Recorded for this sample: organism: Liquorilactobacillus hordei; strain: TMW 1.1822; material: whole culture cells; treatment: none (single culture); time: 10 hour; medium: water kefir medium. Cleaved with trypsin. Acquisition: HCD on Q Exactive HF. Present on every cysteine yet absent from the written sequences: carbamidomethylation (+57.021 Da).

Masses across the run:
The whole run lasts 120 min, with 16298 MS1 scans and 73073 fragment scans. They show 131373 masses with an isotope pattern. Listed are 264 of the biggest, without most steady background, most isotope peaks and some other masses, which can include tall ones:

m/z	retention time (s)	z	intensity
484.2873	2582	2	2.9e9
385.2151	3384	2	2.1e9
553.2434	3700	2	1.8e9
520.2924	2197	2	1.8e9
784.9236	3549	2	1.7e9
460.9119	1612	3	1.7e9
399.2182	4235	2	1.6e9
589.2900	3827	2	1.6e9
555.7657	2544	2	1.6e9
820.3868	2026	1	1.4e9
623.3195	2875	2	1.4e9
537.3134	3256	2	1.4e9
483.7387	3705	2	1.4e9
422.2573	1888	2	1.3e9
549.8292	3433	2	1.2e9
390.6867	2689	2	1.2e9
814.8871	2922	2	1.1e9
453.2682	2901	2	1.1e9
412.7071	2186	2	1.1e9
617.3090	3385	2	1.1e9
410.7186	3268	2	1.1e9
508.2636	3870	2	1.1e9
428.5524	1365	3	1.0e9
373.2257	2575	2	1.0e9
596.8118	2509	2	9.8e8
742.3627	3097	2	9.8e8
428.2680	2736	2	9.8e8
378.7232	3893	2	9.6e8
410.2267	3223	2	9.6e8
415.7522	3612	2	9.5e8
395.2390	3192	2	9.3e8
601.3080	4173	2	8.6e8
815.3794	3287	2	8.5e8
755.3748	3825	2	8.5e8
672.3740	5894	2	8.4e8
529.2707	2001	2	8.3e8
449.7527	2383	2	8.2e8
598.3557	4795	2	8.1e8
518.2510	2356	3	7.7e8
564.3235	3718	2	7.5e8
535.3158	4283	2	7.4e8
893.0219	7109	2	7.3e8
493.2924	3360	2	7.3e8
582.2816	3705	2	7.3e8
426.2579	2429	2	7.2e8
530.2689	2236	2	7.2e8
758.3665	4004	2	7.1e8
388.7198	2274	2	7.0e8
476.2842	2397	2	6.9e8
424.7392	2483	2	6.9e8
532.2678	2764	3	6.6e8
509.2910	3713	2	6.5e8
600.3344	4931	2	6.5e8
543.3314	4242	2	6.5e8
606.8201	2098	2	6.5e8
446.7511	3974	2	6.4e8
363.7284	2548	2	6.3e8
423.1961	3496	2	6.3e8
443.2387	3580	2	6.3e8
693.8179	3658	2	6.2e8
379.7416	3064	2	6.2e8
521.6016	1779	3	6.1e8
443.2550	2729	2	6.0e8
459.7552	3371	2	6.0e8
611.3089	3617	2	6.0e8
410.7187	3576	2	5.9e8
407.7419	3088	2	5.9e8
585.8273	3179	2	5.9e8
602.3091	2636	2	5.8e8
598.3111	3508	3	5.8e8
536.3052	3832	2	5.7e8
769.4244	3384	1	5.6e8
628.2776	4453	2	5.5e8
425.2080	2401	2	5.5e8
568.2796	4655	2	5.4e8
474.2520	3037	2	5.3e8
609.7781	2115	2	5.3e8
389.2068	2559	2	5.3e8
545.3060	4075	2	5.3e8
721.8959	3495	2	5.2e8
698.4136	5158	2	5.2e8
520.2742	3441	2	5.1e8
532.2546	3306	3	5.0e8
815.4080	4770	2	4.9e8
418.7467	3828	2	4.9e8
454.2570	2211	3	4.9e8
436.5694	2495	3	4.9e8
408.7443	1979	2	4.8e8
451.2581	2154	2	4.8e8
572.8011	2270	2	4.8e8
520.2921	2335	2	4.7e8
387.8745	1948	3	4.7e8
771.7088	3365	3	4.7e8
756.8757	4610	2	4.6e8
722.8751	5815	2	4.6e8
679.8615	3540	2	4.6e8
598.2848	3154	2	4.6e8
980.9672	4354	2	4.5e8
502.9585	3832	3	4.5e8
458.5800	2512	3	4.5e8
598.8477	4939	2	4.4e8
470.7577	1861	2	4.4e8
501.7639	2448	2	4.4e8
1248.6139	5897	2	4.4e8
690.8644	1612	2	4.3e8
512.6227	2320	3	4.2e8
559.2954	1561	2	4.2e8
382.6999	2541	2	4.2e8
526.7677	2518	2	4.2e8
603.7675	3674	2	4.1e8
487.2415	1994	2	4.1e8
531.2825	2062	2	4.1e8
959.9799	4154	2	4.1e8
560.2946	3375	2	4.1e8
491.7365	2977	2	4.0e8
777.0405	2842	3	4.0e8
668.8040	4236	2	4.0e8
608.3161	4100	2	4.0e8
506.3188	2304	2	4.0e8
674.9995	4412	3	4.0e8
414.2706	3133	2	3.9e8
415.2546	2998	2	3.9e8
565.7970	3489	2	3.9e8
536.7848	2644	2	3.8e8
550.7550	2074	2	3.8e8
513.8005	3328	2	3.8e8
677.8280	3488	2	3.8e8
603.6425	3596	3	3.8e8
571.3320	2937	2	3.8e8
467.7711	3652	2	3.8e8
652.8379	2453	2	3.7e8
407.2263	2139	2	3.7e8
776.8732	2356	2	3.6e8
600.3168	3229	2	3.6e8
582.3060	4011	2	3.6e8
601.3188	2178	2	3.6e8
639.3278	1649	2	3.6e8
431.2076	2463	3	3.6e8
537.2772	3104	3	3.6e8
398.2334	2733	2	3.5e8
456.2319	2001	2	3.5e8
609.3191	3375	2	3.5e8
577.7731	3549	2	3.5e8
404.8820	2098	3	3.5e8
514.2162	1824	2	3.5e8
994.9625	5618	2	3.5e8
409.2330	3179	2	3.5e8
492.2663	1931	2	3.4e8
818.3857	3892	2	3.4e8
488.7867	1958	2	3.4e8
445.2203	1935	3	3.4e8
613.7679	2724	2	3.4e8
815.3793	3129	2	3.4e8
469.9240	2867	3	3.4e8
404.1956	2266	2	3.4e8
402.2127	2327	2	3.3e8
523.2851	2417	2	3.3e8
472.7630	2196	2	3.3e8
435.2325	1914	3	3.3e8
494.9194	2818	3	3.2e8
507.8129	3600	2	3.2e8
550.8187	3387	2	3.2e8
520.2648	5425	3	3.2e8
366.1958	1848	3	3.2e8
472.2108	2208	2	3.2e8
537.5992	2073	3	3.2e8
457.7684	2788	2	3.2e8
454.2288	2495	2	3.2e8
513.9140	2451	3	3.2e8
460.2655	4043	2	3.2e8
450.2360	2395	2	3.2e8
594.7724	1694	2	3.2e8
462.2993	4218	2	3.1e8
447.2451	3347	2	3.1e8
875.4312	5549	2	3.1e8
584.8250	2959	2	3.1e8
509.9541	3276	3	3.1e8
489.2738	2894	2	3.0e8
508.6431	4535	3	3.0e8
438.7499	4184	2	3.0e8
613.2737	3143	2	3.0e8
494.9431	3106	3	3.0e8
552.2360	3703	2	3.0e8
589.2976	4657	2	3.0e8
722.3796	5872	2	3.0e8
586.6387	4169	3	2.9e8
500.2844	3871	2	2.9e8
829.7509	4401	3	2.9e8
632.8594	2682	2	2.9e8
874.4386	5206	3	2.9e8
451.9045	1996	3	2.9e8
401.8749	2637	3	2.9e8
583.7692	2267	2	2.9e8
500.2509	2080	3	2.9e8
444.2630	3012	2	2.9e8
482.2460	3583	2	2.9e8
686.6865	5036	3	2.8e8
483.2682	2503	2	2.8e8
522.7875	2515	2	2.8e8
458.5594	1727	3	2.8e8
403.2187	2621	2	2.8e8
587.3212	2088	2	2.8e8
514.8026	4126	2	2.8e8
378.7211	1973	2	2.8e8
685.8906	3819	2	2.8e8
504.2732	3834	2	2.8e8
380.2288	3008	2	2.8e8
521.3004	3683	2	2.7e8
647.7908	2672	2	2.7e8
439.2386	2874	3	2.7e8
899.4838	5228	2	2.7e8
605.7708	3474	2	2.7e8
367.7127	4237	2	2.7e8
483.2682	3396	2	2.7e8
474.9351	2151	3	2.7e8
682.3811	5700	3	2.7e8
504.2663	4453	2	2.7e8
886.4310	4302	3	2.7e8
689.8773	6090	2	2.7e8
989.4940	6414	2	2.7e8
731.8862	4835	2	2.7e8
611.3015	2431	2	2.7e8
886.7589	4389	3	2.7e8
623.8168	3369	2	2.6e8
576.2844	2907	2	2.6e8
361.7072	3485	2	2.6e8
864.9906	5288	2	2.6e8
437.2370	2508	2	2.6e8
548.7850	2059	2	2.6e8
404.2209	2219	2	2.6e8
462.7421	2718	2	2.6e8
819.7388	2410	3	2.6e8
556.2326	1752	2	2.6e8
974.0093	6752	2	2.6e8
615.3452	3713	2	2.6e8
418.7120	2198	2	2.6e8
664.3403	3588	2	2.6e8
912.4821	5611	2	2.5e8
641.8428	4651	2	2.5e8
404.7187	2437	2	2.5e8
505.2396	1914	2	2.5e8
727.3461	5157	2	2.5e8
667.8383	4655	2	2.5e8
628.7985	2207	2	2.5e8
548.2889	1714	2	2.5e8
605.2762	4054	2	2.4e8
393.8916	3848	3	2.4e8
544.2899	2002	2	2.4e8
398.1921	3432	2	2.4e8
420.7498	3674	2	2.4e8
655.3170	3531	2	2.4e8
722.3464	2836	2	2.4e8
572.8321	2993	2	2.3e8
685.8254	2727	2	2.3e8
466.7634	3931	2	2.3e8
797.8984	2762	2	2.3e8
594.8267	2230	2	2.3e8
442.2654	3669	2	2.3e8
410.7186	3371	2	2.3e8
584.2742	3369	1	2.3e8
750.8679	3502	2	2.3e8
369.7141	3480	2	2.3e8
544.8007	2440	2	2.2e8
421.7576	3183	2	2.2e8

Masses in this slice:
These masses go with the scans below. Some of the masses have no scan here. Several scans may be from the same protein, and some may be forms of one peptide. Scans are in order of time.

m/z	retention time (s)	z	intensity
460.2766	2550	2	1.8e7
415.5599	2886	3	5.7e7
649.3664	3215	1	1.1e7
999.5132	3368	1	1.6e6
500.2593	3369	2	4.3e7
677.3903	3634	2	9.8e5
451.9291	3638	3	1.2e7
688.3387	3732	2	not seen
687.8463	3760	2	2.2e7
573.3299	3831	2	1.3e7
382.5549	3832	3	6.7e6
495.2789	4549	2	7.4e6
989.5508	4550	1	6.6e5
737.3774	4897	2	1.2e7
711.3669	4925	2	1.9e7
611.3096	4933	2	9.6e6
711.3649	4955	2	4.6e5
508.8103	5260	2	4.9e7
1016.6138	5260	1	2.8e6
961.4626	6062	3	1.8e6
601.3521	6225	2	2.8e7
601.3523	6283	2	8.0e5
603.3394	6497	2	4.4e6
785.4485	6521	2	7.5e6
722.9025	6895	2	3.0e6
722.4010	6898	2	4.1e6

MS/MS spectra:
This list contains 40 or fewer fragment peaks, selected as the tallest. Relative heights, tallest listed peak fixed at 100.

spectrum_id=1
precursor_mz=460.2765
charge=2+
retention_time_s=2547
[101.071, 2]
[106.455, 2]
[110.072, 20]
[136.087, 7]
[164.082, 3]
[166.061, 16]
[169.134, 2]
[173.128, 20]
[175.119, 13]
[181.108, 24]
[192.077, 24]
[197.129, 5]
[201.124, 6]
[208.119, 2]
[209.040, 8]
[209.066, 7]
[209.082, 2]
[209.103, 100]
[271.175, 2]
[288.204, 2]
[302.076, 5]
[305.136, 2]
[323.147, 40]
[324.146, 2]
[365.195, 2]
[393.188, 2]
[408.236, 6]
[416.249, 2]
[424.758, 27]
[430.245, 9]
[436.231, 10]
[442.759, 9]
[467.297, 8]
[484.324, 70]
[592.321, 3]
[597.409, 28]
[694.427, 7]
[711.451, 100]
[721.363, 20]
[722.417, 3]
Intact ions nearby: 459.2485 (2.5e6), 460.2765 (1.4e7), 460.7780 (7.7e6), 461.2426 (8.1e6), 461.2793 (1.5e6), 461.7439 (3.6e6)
Annotated peaks:
175.119,y1
288.204,y2
484.324,y4
597.409,y5
711.451,y6
424.758,y7++
209.103,b2
323.147,b3
436.231,b4
271.175,y2-NH3
467.297,y4-NH3
694.427,y6-NH3
416.249,y7-NH3++
305.136,b3-H2O
181.108,a2
408.236,a4
169.134,internal PV-CO
197.129,internal PV
365.195,internal HNI
110.072,imm(H)
Top candidate: AHNIPVLR
Estimated confidence: high

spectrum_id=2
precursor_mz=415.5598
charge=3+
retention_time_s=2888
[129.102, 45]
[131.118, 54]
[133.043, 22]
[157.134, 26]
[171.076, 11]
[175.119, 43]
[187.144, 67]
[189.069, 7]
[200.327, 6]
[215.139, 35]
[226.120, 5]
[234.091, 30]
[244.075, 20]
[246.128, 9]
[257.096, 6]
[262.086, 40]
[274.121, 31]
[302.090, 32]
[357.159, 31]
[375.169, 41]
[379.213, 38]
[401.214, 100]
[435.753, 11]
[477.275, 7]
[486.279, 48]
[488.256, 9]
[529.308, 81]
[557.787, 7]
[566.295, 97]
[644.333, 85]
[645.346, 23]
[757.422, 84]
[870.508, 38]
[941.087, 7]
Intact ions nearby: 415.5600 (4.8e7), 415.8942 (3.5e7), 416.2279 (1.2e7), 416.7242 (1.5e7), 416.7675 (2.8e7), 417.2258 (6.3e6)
Annotated peaks:
175.119,y1
401.214,y3
529.308,y4
644.333,y5
757.422,y6
379.213,y6++
870.508,y7
435.753,y7++
486.279,y8++
566.295,y9++
274.121,b2
375.169,b3
488.256,b4
477.275,y8-H2O++
357.159,b3-H2O
246.128,a2
187.144,internal TL-CO
215.139,internal TL
234.091,internal CT-CO
244.075,internal CT-H2O
262.086,internal CT
133.043,imm(C(cam))
Top candidate: ICTLLDKPER
Estimated confidence: high

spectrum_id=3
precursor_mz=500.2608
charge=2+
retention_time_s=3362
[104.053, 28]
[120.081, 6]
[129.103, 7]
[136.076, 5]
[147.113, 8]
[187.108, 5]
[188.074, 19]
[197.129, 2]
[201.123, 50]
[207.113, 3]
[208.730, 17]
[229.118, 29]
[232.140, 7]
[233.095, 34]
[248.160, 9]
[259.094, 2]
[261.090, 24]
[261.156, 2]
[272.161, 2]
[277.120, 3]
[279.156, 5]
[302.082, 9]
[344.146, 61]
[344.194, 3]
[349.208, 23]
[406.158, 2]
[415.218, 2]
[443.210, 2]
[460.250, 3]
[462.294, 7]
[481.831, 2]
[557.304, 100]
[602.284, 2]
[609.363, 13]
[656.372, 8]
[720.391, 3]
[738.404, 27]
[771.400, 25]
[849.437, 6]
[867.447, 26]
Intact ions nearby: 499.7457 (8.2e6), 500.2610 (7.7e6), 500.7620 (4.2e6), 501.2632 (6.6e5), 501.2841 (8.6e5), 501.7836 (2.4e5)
Annotated peaks:
232.140,y2
460.250,y4
557.304,y5
279.156,y5++
656.372,y6
771.400,y7
229.118,b2
344.146,b3
443.210,b4
201.123,a2
415.218,a4
197.129,internal VP
Top candidate: DLDVPVEGR
Estimated confidence: high
Probable second peptide in the scan: MEEFITTK (2+), giving y1 147.113, y2 248.160, b2 261.090, y3 349.208, y4 462.294, y5 609.363, y6 738.404, y7 867.447

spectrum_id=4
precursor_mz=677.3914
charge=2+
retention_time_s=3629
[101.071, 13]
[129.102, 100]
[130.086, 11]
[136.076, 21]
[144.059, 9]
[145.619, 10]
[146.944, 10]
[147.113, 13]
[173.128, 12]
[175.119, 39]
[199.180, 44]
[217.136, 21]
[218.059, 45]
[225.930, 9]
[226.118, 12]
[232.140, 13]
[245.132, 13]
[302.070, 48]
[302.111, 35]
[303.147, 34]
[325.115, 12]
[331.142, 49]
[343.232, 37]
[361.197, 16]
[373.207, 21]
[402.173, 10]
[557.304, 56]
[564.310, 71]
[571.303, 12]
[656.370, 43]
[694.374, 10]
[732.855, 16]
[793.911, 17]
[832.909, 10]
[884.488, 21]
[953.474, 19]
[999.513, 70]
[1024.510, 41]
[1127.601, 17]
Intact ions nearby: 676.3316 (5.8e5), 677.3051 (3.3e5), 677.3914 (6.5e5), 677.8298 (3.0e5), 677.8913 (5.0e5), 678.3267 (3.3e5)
Against scan 3, the neutral mass is about 354.26 Da heavier. Recurring here: scan 3's y2, y5 and y6.
Annotated peaks:
175.119,y1
232.140,y2
557.304,y5
656.370,y6
884.488,y8
999.513,y9
1127.601,y10
564.310,y10++
199.180,a2
Top candidate: IIKDLDVPVEGR
Estimated confidence: high

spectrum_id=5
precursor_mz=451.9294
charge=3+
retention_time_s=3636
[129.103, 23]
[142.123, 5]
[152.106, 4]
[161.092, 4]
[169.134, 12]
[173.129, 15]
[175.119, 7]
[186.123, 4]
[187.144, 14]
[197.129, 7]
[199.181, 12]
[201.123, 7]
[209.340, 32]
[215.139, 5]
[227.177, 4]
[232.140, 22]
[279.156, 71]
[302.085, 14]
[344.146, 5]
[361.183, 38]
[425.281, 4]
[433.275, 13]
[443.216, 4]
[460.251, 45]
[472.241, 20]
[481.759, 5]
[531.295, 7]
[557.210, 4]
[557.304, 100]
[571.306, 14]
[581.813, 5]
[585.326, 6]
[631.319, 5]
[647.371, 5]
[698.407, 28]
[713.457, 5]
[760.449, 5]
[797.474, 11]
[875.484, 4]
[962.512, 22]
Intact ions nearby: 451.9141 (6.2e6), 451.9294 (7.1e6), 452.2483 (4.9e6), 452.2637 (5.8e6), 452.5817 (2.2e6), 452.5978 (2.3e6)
The same neutral mass as scan 4, in a different charge state and at about the same time. Recurring here: that scan's y1, y2 and y5.
Annotated peaks:
175.119,y1
232.140,y2
361.183,y3
460.251,y4
557.304,y5
279.156,y5++
227.177,b2
698.407,b6
797.474,b7
169.134,b3-H2O++
199.181,a2
197.129,internal VP
344.146,internal DLD
443.216,internal DLDV
472.241,internal KDLD
Top candidate: IIKDLDVPVEGR
Estimated confidence: high

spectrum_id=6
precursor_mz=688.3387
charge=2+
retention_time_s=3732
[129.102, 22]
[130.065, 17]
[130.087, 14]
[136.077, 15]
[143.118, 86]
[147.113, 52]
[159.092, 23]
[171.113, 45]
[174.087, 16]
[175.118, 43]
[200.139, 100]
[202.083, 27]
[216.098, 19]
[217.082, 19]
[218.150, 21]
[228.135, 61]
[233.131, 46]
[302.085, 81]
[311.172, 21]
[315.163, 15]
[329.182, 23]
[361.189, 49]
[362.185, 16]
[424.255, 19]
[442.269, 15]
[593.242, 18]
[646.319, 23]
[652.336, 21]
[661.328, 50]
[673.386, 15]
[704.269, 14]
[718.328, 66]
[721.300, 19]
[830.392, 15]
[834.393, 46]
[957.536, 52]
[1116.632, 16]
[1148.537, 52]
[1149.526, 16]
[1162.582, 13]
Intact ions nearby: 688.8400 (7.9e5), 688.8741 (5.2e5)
Annotated peaks:
147.113,y1
593.242,y5
721.300,y6
1148.537,y10
228.135,b2
129.102,y1-H2O
130.087,y1-NH3
704.269,y6-NH3
200.139,a2
442.269,internal SLIQ
Top candidate: NLNSLIQEN(+0.98)SDK
Estimated confidence: medium

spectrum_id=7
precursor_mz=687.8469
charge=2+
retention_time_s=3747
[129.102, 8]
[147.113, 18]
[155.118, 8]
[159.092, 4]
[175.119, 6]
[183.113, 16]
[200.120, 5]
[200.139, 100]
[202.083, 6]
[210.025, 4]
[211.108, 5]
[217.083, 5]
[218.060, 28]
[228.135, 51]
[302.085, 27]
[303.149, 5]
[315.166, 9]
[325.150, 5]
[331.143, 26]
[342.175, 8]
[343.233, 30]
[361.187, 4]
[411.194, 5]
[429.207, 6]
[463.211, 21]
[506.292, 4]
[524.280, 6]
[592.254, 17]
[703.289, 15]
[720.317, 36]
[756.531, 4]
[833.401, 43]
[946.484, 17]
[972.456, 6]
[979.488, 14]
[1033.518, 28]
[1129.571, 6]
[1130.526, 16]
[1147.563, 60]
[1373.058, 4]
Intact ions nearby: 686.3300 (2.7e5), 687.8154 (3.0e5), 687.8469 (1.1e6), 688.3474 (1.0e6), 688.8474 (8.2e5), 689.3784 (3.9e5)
Annotated peaks:
147.113,y1
463.211,y4
592.254,y5
720.317,y6
833.401,y7
946.484,y8
1033.518,y9
1147.563,y10
228.135,b2
342.175,b3
429.207,b4
129.102,y1-H2O
703.289,y6-NH3
1130.526,y10-NH3
211.108,b2-NH3
325.150,b3-NH3
411.194,b4-H2O
524.280,b5-H2O
200.139,a2
202.083,internal NS
315.166,internal LNS
Top candidate: NLNSLIQENSDK
Estimated confidence: high

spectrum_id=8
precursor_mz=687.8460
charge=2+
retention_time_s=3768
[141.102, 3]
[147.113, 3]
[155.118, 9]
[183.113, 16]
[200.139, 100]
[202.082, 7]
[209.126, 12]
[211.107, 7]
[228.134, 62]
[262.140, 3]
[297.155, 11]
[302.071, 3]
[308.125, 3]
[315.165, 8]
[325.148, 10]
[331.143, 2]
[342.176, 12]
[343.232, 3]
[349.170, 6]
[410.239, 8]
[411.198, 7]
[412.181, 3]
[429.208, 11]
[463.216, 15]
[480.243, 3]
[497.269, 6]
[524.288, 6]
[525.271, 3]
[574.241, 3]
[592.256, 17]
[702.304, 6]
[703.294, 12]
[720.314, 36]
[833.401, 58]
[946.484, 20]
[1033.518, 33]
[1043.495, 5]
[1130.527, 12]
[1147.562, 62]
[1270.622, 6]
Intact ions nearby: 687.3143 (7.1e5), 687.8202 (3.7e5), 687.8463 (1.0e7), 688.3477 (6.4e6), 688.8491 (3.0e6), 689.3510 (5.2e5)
The same precursor as scan 7 and at about the same time. Shared peaks include scan 7's y1, y4, y5, y6, y7, y8, y9 and y10.
Annotated peaks:
147.113,y1
262.140,y2
349.170,y3
463.216,y4
592.256,y5
720.314,y6
833.401,y7
946.484,y8
1033.518,y9
1147.562,y10
228.134,b2
342.176,b3
429.208,b4
574.241,y5-H2O
702.304,y6-H2O
703.294,y6-NH3
1130.527,y10-NH3
211.107,b2-NH3
325.148,b3-NH3
411.198,b4-H2O
412.181,b4-NH3
524.288,b5-H2O
525.271,b5-NH3
200.139,a2
202.082,internal NS
297.155,internal LNS-H2O
315.165,internal LNS
Top candidate: NLNSLIQENSDK
Estimated confidence: high

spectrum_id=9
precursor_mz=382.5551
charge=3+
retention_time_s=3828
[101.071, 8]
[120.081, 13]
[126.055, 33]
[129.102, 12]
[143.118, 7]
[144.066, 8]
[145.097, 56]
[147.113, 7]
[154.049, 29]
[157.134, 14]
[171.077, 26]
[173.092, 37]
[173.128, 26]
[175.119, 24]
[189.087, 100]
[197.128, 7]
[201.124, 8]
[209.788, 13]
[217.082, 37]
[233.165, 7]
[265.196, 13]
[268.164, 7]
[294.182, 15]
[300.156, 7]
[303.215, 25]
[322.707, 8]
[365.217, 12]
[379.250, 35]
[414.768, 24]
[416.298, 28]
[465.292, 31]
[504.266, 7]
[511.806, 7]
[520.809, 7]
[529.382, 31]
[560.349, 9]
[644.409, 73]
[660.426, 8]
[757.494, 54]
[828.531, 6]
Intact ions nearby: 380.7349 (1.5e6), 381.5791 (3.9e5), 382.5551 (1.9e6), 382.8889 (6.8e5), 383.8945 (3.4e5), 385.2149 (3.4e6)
Annotated peaks:
175.119,y1
303.215,y2
416.298,y3
529.382,y4
265.196,y4++
644.409,y5
322.707,y5++
757.494,y6
379.250,y6++
828.531,y7
414.768,y7++
465.292,y8++
217.082,b2
520.809,y9-H2O++
189.087,a2
145.097,internal TA-CO
173.092,internal TA
300.156,internal ALD
Top candidate: SETALDLIKR
Estimated confidence: high

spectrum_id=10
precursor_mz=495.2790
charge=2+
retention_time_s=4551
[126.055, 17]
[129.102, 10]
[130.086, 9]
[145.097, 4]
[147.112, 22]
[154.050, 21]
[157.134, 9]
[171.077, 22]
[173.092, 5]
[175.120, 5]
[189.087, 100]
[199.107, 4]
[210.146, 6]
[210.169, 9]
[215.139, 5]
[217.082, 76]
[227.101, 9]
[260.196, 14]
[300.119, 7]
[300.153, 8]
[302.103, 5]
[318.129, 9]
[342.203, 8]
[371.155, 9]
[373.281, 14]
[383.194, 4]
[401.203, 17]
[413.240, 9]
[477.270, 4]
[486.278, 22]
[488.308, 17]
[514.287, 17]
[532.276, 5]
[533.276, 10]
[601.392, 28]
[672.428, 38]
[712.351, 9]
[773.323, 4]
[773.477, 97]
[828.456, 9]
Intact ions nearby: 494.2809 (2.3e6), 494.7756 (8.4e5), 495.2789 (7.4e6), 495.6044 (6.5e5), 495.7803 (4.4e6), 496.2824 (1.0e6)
Against scan 9, the neutral mass is about 156.10 Da lighter. The peaks in common include scan 9's b2. Shifted by that mass: scan 9's y2 to 147.112 (y1 here), y3 to 260.196 (y2 here), y4 to 373.281 (y3 here), y5 to 488.308 (y4 here), y6 to 601.392 (y5 here).
Annotated peaks:
147.112,y1
260.196,y2
373.281,y3
488.308,y4
601.392,y5
672.428,y6
773.477,y7
217.082,b2
318.129,b3
129.102,y1-H2O
130.086,y1-NH3
300.119,b3-H2O
371.155,b4-H2O
712.351,b7-H2O
189.087,a2
486.278,parent-H2O++
145.097,internal TA-CO
173.092,internal TA
300.153,internal ALD
342.203,internal LDL
401.203,internal TALD
413.240,internal ALDL
Top candidate: SETALDLIK
Estimated confidence: high

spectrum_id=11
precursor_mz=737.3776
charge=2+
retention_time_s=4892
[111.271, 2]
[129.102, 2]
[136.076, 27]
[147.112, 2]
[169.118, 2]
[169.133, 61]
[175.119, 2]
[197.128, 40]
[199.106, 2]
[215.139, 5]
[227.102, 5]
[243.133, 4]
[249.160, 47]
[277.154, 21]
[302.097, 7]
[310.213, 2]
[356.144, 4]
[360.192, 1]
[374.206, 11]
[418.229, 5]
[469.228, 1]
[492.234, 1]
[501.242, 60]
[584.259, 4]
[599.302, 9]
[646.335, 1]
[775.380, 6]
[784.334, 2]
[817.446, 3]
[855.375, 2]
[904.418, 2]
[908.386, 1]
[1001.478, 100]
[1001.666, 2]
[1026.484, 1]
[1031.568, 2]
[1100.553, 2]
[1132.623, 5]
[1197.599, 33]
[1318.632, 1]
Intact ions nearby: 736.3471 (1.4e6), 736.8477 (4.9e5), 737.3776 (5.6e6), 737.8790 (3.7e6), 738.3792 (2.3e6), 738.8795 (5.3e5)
Annotated peaks:
147.112,y1
418.229,y4
646.335,y6
775.380,y7
904.418,y8
1001.478,y9
501.242,y9++
1100.553,y10
1197.599,y11
599.302,y11++
277.154,b2
374.206,b3
129.102,y1-H2O
492.234,y9-H2O++
249.160,a2
169.133,internal PV-CO
197.128,internal PV
199.106,internal PE-CO
215.139,internal EL-CO
227.102,internal PE
243.133,internal EL
310.213,internal LPV
356.144,internal PEE
469.228,internal PEEL
584.259,internal PEELD
136.076,imm(Y)
Top candidate: YLPVPEELDEAAK
Estimated confidence: high

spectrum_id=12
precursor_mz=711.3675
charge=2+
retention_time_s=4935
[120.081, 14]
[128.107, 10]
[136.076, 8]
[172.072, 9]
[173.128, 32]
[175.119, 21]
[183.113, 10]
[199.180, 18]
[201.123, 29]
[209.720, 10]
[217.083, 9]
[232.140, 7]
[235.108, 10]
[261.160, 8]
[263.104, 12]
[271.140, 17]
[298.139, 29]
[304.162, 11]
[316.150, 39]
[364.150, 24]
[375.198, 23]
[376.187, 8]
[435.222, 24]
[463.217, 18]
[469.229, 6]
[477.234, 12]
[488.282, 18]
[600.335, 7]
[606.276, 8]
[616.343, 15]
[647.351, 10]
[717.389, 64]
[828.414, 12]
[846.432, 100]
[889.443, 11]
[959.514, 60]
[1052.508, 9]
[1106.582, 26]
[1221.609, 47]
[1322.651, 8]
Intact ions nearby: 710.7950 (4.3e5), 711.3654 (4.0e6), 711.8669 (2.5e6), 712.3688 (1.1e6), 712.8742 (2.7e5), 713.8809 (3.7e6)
Annotated peaks:
175.119,y1
304.162,y2
375.198,y3
488.282,y4
616.343,y5
717.389,y6
846.432,y7
959.514,y8
1106.582,y9
1221.609,y10
1322.651,y11
201.123,b2
316.150,b3
463.217,b4
828.414,y7-H2O
183.113,b2-H2O
298.139,b3-H2O
173.128,a2
435.222,a4
217.083,internal TD
235.108,internal DF-CO
261.160,internal FL
263.104,internal DF
364.150,internal TDF
376.187,internal DFL
477.234,internal TDFL
120.081,imm(F)
Top candidate: VTDFLETQLAER
Estimated confidence: high

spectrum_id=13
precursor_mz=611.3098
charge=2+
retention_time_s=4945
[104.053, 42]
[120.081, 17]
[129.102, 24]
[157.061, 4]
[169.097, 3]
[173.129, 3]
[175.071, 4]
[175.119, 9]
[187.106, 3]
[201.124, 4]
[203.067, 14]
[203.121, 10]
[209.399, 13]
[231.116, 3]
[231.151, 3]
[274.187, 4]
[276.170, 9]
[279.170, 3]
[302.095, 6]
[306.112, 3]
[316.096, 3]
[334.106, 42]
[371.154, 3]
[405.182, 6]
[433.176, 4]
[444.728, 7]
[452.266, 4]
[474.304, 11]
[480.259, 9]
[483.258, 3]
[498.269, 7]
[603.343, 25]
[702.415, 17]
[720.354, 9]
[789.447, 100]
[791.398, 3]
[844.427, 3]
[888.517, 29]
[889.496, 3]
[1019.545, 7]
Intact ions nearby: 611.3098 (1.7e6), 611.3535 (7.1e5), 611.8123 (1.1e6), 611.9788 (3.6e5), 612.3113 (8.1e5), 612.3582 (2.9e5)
Annotated peaks:
175.119,y1
274.187,y2
474.304,y4
603.343,y5
702.415,y6
789.447,y7
888.517,y8
1019.545,y9
203.067,b2
334.106,b3
433.176,b4
316.096,b3-H2O
175.071,a2
306.112,a3
405.182,a4
169.097,internal VS-H2O
173.129,internal SL-CO
187.106,internal VS
201.124,internal SL
203.121,internal MV-CO
231.116,internal MV
104.053,imm(M)
Top candidate: SDMVSVESLVR
Estimated confidence: high

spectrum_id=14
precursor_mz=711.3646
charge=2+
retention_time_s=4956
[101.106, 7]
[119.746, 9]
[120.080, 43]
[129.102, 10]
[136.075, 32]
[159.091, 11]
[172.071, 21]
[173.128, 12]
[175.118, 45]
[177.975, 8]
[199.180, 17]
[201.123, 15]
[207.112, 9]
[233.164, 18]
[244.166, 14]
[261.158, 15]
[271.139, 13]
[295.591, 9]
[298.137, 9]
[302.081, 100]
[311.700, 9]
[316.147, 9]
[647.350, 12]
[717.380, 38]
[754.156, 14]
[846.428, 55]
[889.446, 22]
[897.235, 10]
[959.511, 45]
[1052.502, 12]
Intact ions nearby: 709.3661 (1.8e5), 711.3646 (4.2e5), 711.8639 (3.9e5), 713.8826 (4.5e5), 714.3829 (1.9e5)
The same precursor as scan 12 and at about the same time. Shared peaks include that scan's b2, b3, y1, y6, y7 and y8.
Annotated peaks:
175.118,y1
717.380,y6
846.428,y7
959.511,y8
201.123,b2
316.147,b3
298.137,b3-H2O
173.128,a2
233.164,internal FL-CO
261.158,internal FL
120.080,imm(F)
Top candidate: VTDFLETQLAER
Estimated confidence: high

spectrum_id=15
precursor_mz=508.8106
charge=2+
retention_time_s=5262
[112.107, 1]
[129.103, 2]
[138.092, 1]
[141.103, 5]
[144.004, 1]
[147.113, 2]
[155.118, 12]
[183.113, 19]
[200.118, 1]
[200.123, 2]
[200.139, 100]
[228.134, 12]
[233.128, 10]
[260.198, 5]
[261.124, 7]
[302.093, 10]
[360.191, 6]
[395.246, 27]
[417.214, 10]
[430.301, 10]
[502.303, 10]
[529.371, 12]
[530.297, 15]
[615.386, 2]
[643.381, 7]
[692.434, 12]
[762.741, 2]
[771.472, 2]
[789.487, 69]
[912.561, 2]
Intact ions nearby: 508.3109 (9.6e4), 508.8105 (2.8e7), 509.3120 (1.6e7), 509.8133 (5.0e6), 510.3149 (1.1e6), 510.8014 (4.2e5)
Annotated peaks:
147.113,y1
260.198,y2
430.301,y4
529.371,y5
692.434,y6
789.487,y7
395.246,y7++
228.134,b2
129.103,y1-H2O
200.139,a2
233.128,internal PY-CO
261.124,internal PY
360.191,internal PYV
417.214,internal PYVG
530.297,internal PYVGI
643.381,internal PYVGIL
Top candidate: NLPYVGILK
Estimated confidence: high

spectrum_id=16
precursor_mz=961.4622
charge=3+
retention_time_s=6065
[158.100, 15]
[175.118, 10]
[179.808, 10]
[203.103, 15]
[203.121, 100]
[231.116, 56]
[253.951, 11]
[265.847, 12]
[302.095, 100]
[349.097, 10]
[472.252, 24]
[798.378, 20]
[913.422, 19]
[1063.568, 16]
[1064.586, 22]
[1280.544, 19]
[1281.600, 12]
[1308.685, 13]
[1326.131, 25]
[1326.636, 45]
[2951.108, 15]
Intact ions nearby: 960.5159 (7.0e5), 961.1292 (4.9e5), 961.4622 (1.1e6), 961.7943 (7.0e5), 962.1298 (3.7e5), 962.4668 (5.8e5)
Annotated peaks:
175.118,y1
472.252,y4
798.378,y6
1280.544,y10
1326.131,y23++
231.116,b2
203.121,a2
203.103,internal TT
1326.636,y23++ isotope
Top candidate: MVTTSDISRPGLELTGYFDYYPAER at M+1
Estimated confidence: fairly high

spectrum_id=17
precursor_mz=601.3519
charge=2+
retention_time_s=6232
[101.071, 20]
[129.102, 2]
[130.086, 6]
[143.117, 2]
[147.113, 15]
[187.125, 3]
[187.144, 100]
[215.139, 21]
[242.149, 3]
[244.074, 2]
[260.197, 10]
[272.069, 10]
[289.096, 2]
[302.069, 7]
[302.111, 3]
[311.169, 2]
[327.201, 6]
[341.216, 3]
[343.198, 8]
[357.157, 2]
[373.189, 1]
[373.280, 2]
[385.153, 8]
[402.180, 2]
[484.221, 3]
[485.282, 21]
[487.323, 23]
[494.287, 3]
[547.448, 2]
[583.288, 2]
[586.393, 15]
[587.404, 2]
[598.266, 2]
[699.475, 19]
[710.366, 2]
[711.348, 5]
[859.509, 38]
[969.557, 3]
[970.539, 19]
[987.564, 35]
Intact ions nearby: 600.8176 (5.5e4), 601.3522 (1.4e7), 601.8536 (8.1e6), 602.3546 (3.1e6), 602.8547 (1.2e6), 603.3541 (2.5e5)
Annotated peaks:
147.113,y1
260.197,y2
373.280,y3
487.323,y4
586.393,y5
699.475,y6
859.509,y7
987.564,y8
494.287,y8++
215.139,b2
343.198,b3
129.102,y1-H2O
130.086,y1-NH3
970.539,y8-NH3
187.144,a2
242.149,internal LQ
289.096,internal QC
327.201,internal LVN
341.216,internal NLL
373.189,internal CLV
402.180,internal LQC
101.071,imm(Q)
Top candidate: TLQCLVNLLK
Estimated confidence: high

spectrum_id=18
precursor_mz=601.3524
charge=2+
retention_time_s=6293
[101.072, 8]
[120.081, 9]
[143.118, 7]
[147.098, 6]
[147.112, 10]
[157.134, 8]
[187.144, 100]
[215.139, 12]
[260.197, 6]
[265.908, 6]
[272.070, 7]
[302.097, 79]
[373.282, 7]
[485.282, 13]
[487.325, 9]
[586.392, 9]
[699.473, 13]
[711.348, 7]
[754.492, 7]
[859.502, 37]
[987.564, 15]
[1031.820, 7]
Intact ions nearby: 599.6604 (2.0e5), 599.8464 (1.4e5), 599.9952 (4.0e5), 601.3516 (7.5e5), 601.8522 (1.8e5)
The same precursor as scan 17. The peaks in common include scan 17's y1, y2, y3, y4, y5, y6, y7 and y8.
Annotated peaks:
147.112,y1
260.197,y2
373.282,y3
487.325,y4
586.392,y5
699.473,y6
859.502,y7
987.564,y8
215.139,b2
187.144,a2
101.072,imm(Q)
Top candidate: TLQCLVNLLK
Estimated confidence: high

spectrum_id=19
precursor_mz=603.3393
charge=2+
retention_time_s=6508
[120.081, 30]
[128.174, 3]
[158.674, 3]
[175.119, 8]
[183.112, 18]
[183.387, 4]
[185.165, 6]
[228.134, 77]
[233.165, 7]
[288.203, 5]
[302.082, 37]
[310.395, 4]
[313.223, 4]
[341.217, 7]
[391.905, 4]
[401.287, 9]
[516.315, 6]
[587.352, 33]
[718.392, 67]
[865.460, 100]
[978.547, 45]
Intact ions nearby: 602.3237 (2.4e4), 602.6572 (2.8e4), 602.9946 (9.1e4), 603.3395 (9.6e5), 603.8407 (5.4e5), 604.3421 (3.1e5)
Annotated peaks:
175.119,y1
288.203,y2
401.287,y3
516.315,y4
587.352,y5
718.392,y6
865.460,y7
978.547,y8
228.134,b3
341.217,b4
313.223,a4
120.081,imm(F)
Top candidate: GAVLFMADIIR
Estimated confidence: high

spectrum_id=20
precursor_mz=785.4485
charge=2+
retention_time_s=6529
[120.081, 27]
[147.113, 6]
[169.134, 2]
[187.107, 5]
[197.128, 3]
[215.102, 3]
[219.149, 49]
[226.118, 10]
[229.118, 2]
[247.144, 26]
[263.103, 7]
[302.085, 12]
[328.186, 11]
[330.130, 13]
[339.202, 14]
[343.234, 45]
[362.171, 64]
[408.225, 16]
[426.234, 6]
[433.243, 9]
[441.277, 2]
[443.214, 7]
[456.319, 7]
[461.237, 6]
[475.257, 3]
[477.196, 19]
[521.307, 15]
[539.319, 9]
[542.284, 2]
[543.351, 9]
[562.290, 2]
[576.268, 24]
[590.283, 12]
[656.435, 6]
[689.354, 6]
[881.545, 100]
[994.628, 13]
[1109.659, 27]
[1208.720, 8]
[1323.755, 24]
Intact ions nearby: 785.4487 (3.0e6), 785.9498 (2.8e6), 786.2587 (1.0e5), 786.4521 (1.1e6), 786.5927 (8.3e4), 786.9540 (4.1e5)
Annotated peaks:
147.113,y1
343.234,y3
456.319,y4
543.351,y5
656.435,y6
881.545,y8
441.277,y8++
994.628,y9
1109.659,y10
1208.720,y11
1323.755,y12
247.144,b2
362.171,b3
461.237,b4
576.268,b5
689.354,b6
219.149,a2
433.243,a4
169.134,internal PV-CO
187.107,internal DV-CO
197.128,internal PV
215.102,internal DV
226.118,internal PQ
229.118,internal DI
263.103,internal FD
328.186,internal VDI
330.130,internal DVD
339.202,internal IPQ
426.234,internal PQIS
443.214,internal DVDI
477.196,internal FDVD
539.319,internal PQISI
120.081,imm(F)
Top candidate: VFDVDIPQISIPVK
Estimated confidence: high

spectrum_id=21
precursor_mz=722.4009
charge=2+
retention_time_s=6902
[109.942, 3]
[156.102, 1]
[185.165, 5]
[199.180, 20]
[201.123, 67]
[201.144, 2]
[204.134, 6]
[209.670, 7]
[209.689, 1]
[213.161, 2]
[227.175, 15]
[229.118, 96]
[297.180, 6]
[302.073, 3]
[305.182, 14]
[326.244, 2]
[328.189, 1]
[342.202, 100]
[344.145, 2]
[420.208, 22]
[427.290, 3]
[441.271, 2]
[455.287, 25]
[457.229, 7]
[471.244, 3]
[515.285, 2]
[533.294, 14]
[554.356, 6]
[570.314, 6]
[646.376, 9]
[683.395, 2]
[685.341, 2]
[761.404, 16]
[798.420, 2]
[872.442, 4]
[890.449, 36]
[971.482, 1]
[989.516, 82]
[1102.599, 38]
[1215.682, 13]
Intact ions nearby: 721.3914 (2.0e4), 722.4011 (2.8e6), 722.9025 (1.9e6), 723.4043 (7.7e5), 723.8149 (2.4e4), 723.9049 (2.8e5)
Annotated peaks:
204.134,y2
305.182,y3
420.208,y4
533.294,y5
646.376,y6
761.404,y7
890.449,y8
989.516,y9
1102.599,y10
1215.682,y11
229.118,b2
342.202,b3
455.287,b4
554.356,b5
683.395,b6
798.420,b7
515.285,y5-H2O
872.442,y8-H2O
201.123,a2
427.290,a4
185.165,internal IV-CO
199.180,internal IL-CO
213.161,internal IV
227.175,internal IL
326.244,internal LIV
344.145,internal VED
457.229,internal IVED
471.244,internal EDII
Top candidate: DILIVEDIIDTGK
Estimated confidence: high

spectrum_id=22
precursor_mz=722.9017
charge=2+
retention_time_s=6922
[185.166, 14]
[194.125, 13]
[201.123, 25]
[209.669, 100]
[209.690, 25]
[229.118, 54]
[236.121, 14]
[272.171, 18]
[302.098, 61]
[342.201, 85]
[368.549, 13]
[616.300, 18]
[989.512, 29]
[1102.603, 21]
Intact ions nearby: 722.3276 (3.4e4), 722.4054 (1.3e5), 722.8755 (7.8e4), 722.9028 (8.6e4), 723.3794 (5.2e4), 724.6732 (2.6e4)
Annotated peaks:
989.512,y9
1102.603,y10
229.118,b2
342.201,b3
201.123,a2
Top candidate: DILIVEDIIDTGK at M+1
Estimated confidence: fairly high

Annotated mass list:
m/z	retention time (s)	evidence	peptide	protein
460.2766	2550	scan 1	AHNIPVLR	hprK
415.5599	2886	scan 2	ICTLLDKPER	Hypoxanthine phosphoribosyltransferase (A0A3S6QML7)
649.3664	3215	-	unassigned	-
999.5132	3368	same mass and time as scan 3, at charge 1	DLDVPVEGR	Hypoxanthine phosphoribosyltransferase (A0A3S6QML7)
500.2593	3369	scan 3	DLDVPVEGR	Hypoxanthine phosphoribosyltransferase (A0A3S6QML7)
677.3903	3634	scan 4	IIKDLDVPVEGR	Hypoxanthine phosphoribosyltransferase (A0A3S6QML7)
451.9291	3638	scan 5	IIKDLDVPVEGR	Hypoxanthine phosphoribosyltransferase (A0A3S6QML7)
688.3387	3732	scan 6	NLNSLIQEN(+0.98)SDK (uncertain)	hprK, if the peptide is right
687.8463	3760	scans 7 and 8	NLNSLIQENSDK	hprK
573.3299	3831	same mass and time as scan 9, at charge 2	SETALDLIKR	hprK
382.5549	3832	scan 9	SETALDLIKR	hprK
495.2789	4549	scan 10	SETALDLIK	hprK
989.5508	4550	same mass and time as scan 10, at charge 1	SETALDLIK	hprK
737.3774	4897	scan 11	YLPVPEELDEAAK	hprK
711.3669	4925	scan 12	VTDFLETQLAER	hprK
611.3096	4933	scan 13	SDMVSVESLVR	hprK
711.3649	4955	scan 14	VTDFLETQLAER	hprK
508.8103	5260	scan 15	NLPYVGILK	Hypoxanthine phosphoribosyltransferase (A0A3S6QML7)
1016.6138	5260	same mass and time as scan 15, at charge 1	NLPYVGILK	Hypoxanthine phosphoribosyltransferase (A0A3S6QML7)
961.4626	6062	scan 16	MVTTSDISRPGLELTGYFDYYPAER at M+1	hprK
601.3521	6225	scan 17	TLQCLVNLLK	Hypoxanthine phosphoribosyltransferase (A0A3S6QML7)
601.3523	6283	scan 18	TLQCLVNLLK	Hypoxanthine phosphoribosyltransferase (A0A3S6QML7)
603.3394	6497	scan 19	GAVLFMADIIR	Hypoxanthine phosphoribosyltransferase (A0A3S6QML7)
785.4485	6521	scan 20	VFDVDIPQISIPVK	hprK
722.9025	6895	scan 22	DILIVEDIIDTGK at M+1	Hypoxanthine phosphoribosyltransferase (A0A3S6QML7)
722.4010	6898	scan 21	DILIVEDIIDTGK	Hypoxanthine phosphoribosyltransferase (A0A3S6QML7)

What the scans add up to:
- Scans 1, 7, 8, 9, 10, 11, 12, 13, 14, 16 and 20: 9 peptides of HPr kinase/phosphorylase (hprK, A0A3Q8CSG7, Liquorilactobacillus hordei). These scans cover residues 2-12, 29-53, 94-114, 126-137, 163-172, 256-269 and 301-312 of its 312 residues. Scan 6 may belong here too.
- Scans 2, 3, 4, 5, 15, 17, 18, 19, 21 and 22: 7 peptides of Hypoxanthine phosphoribosyltransferase (BSQ49_02605, A0A3S6QML7, Liquorilactobacillus hordei). These scans cover residues 43-53, 81-115, 124-133 and 165-173 of its 180 residues.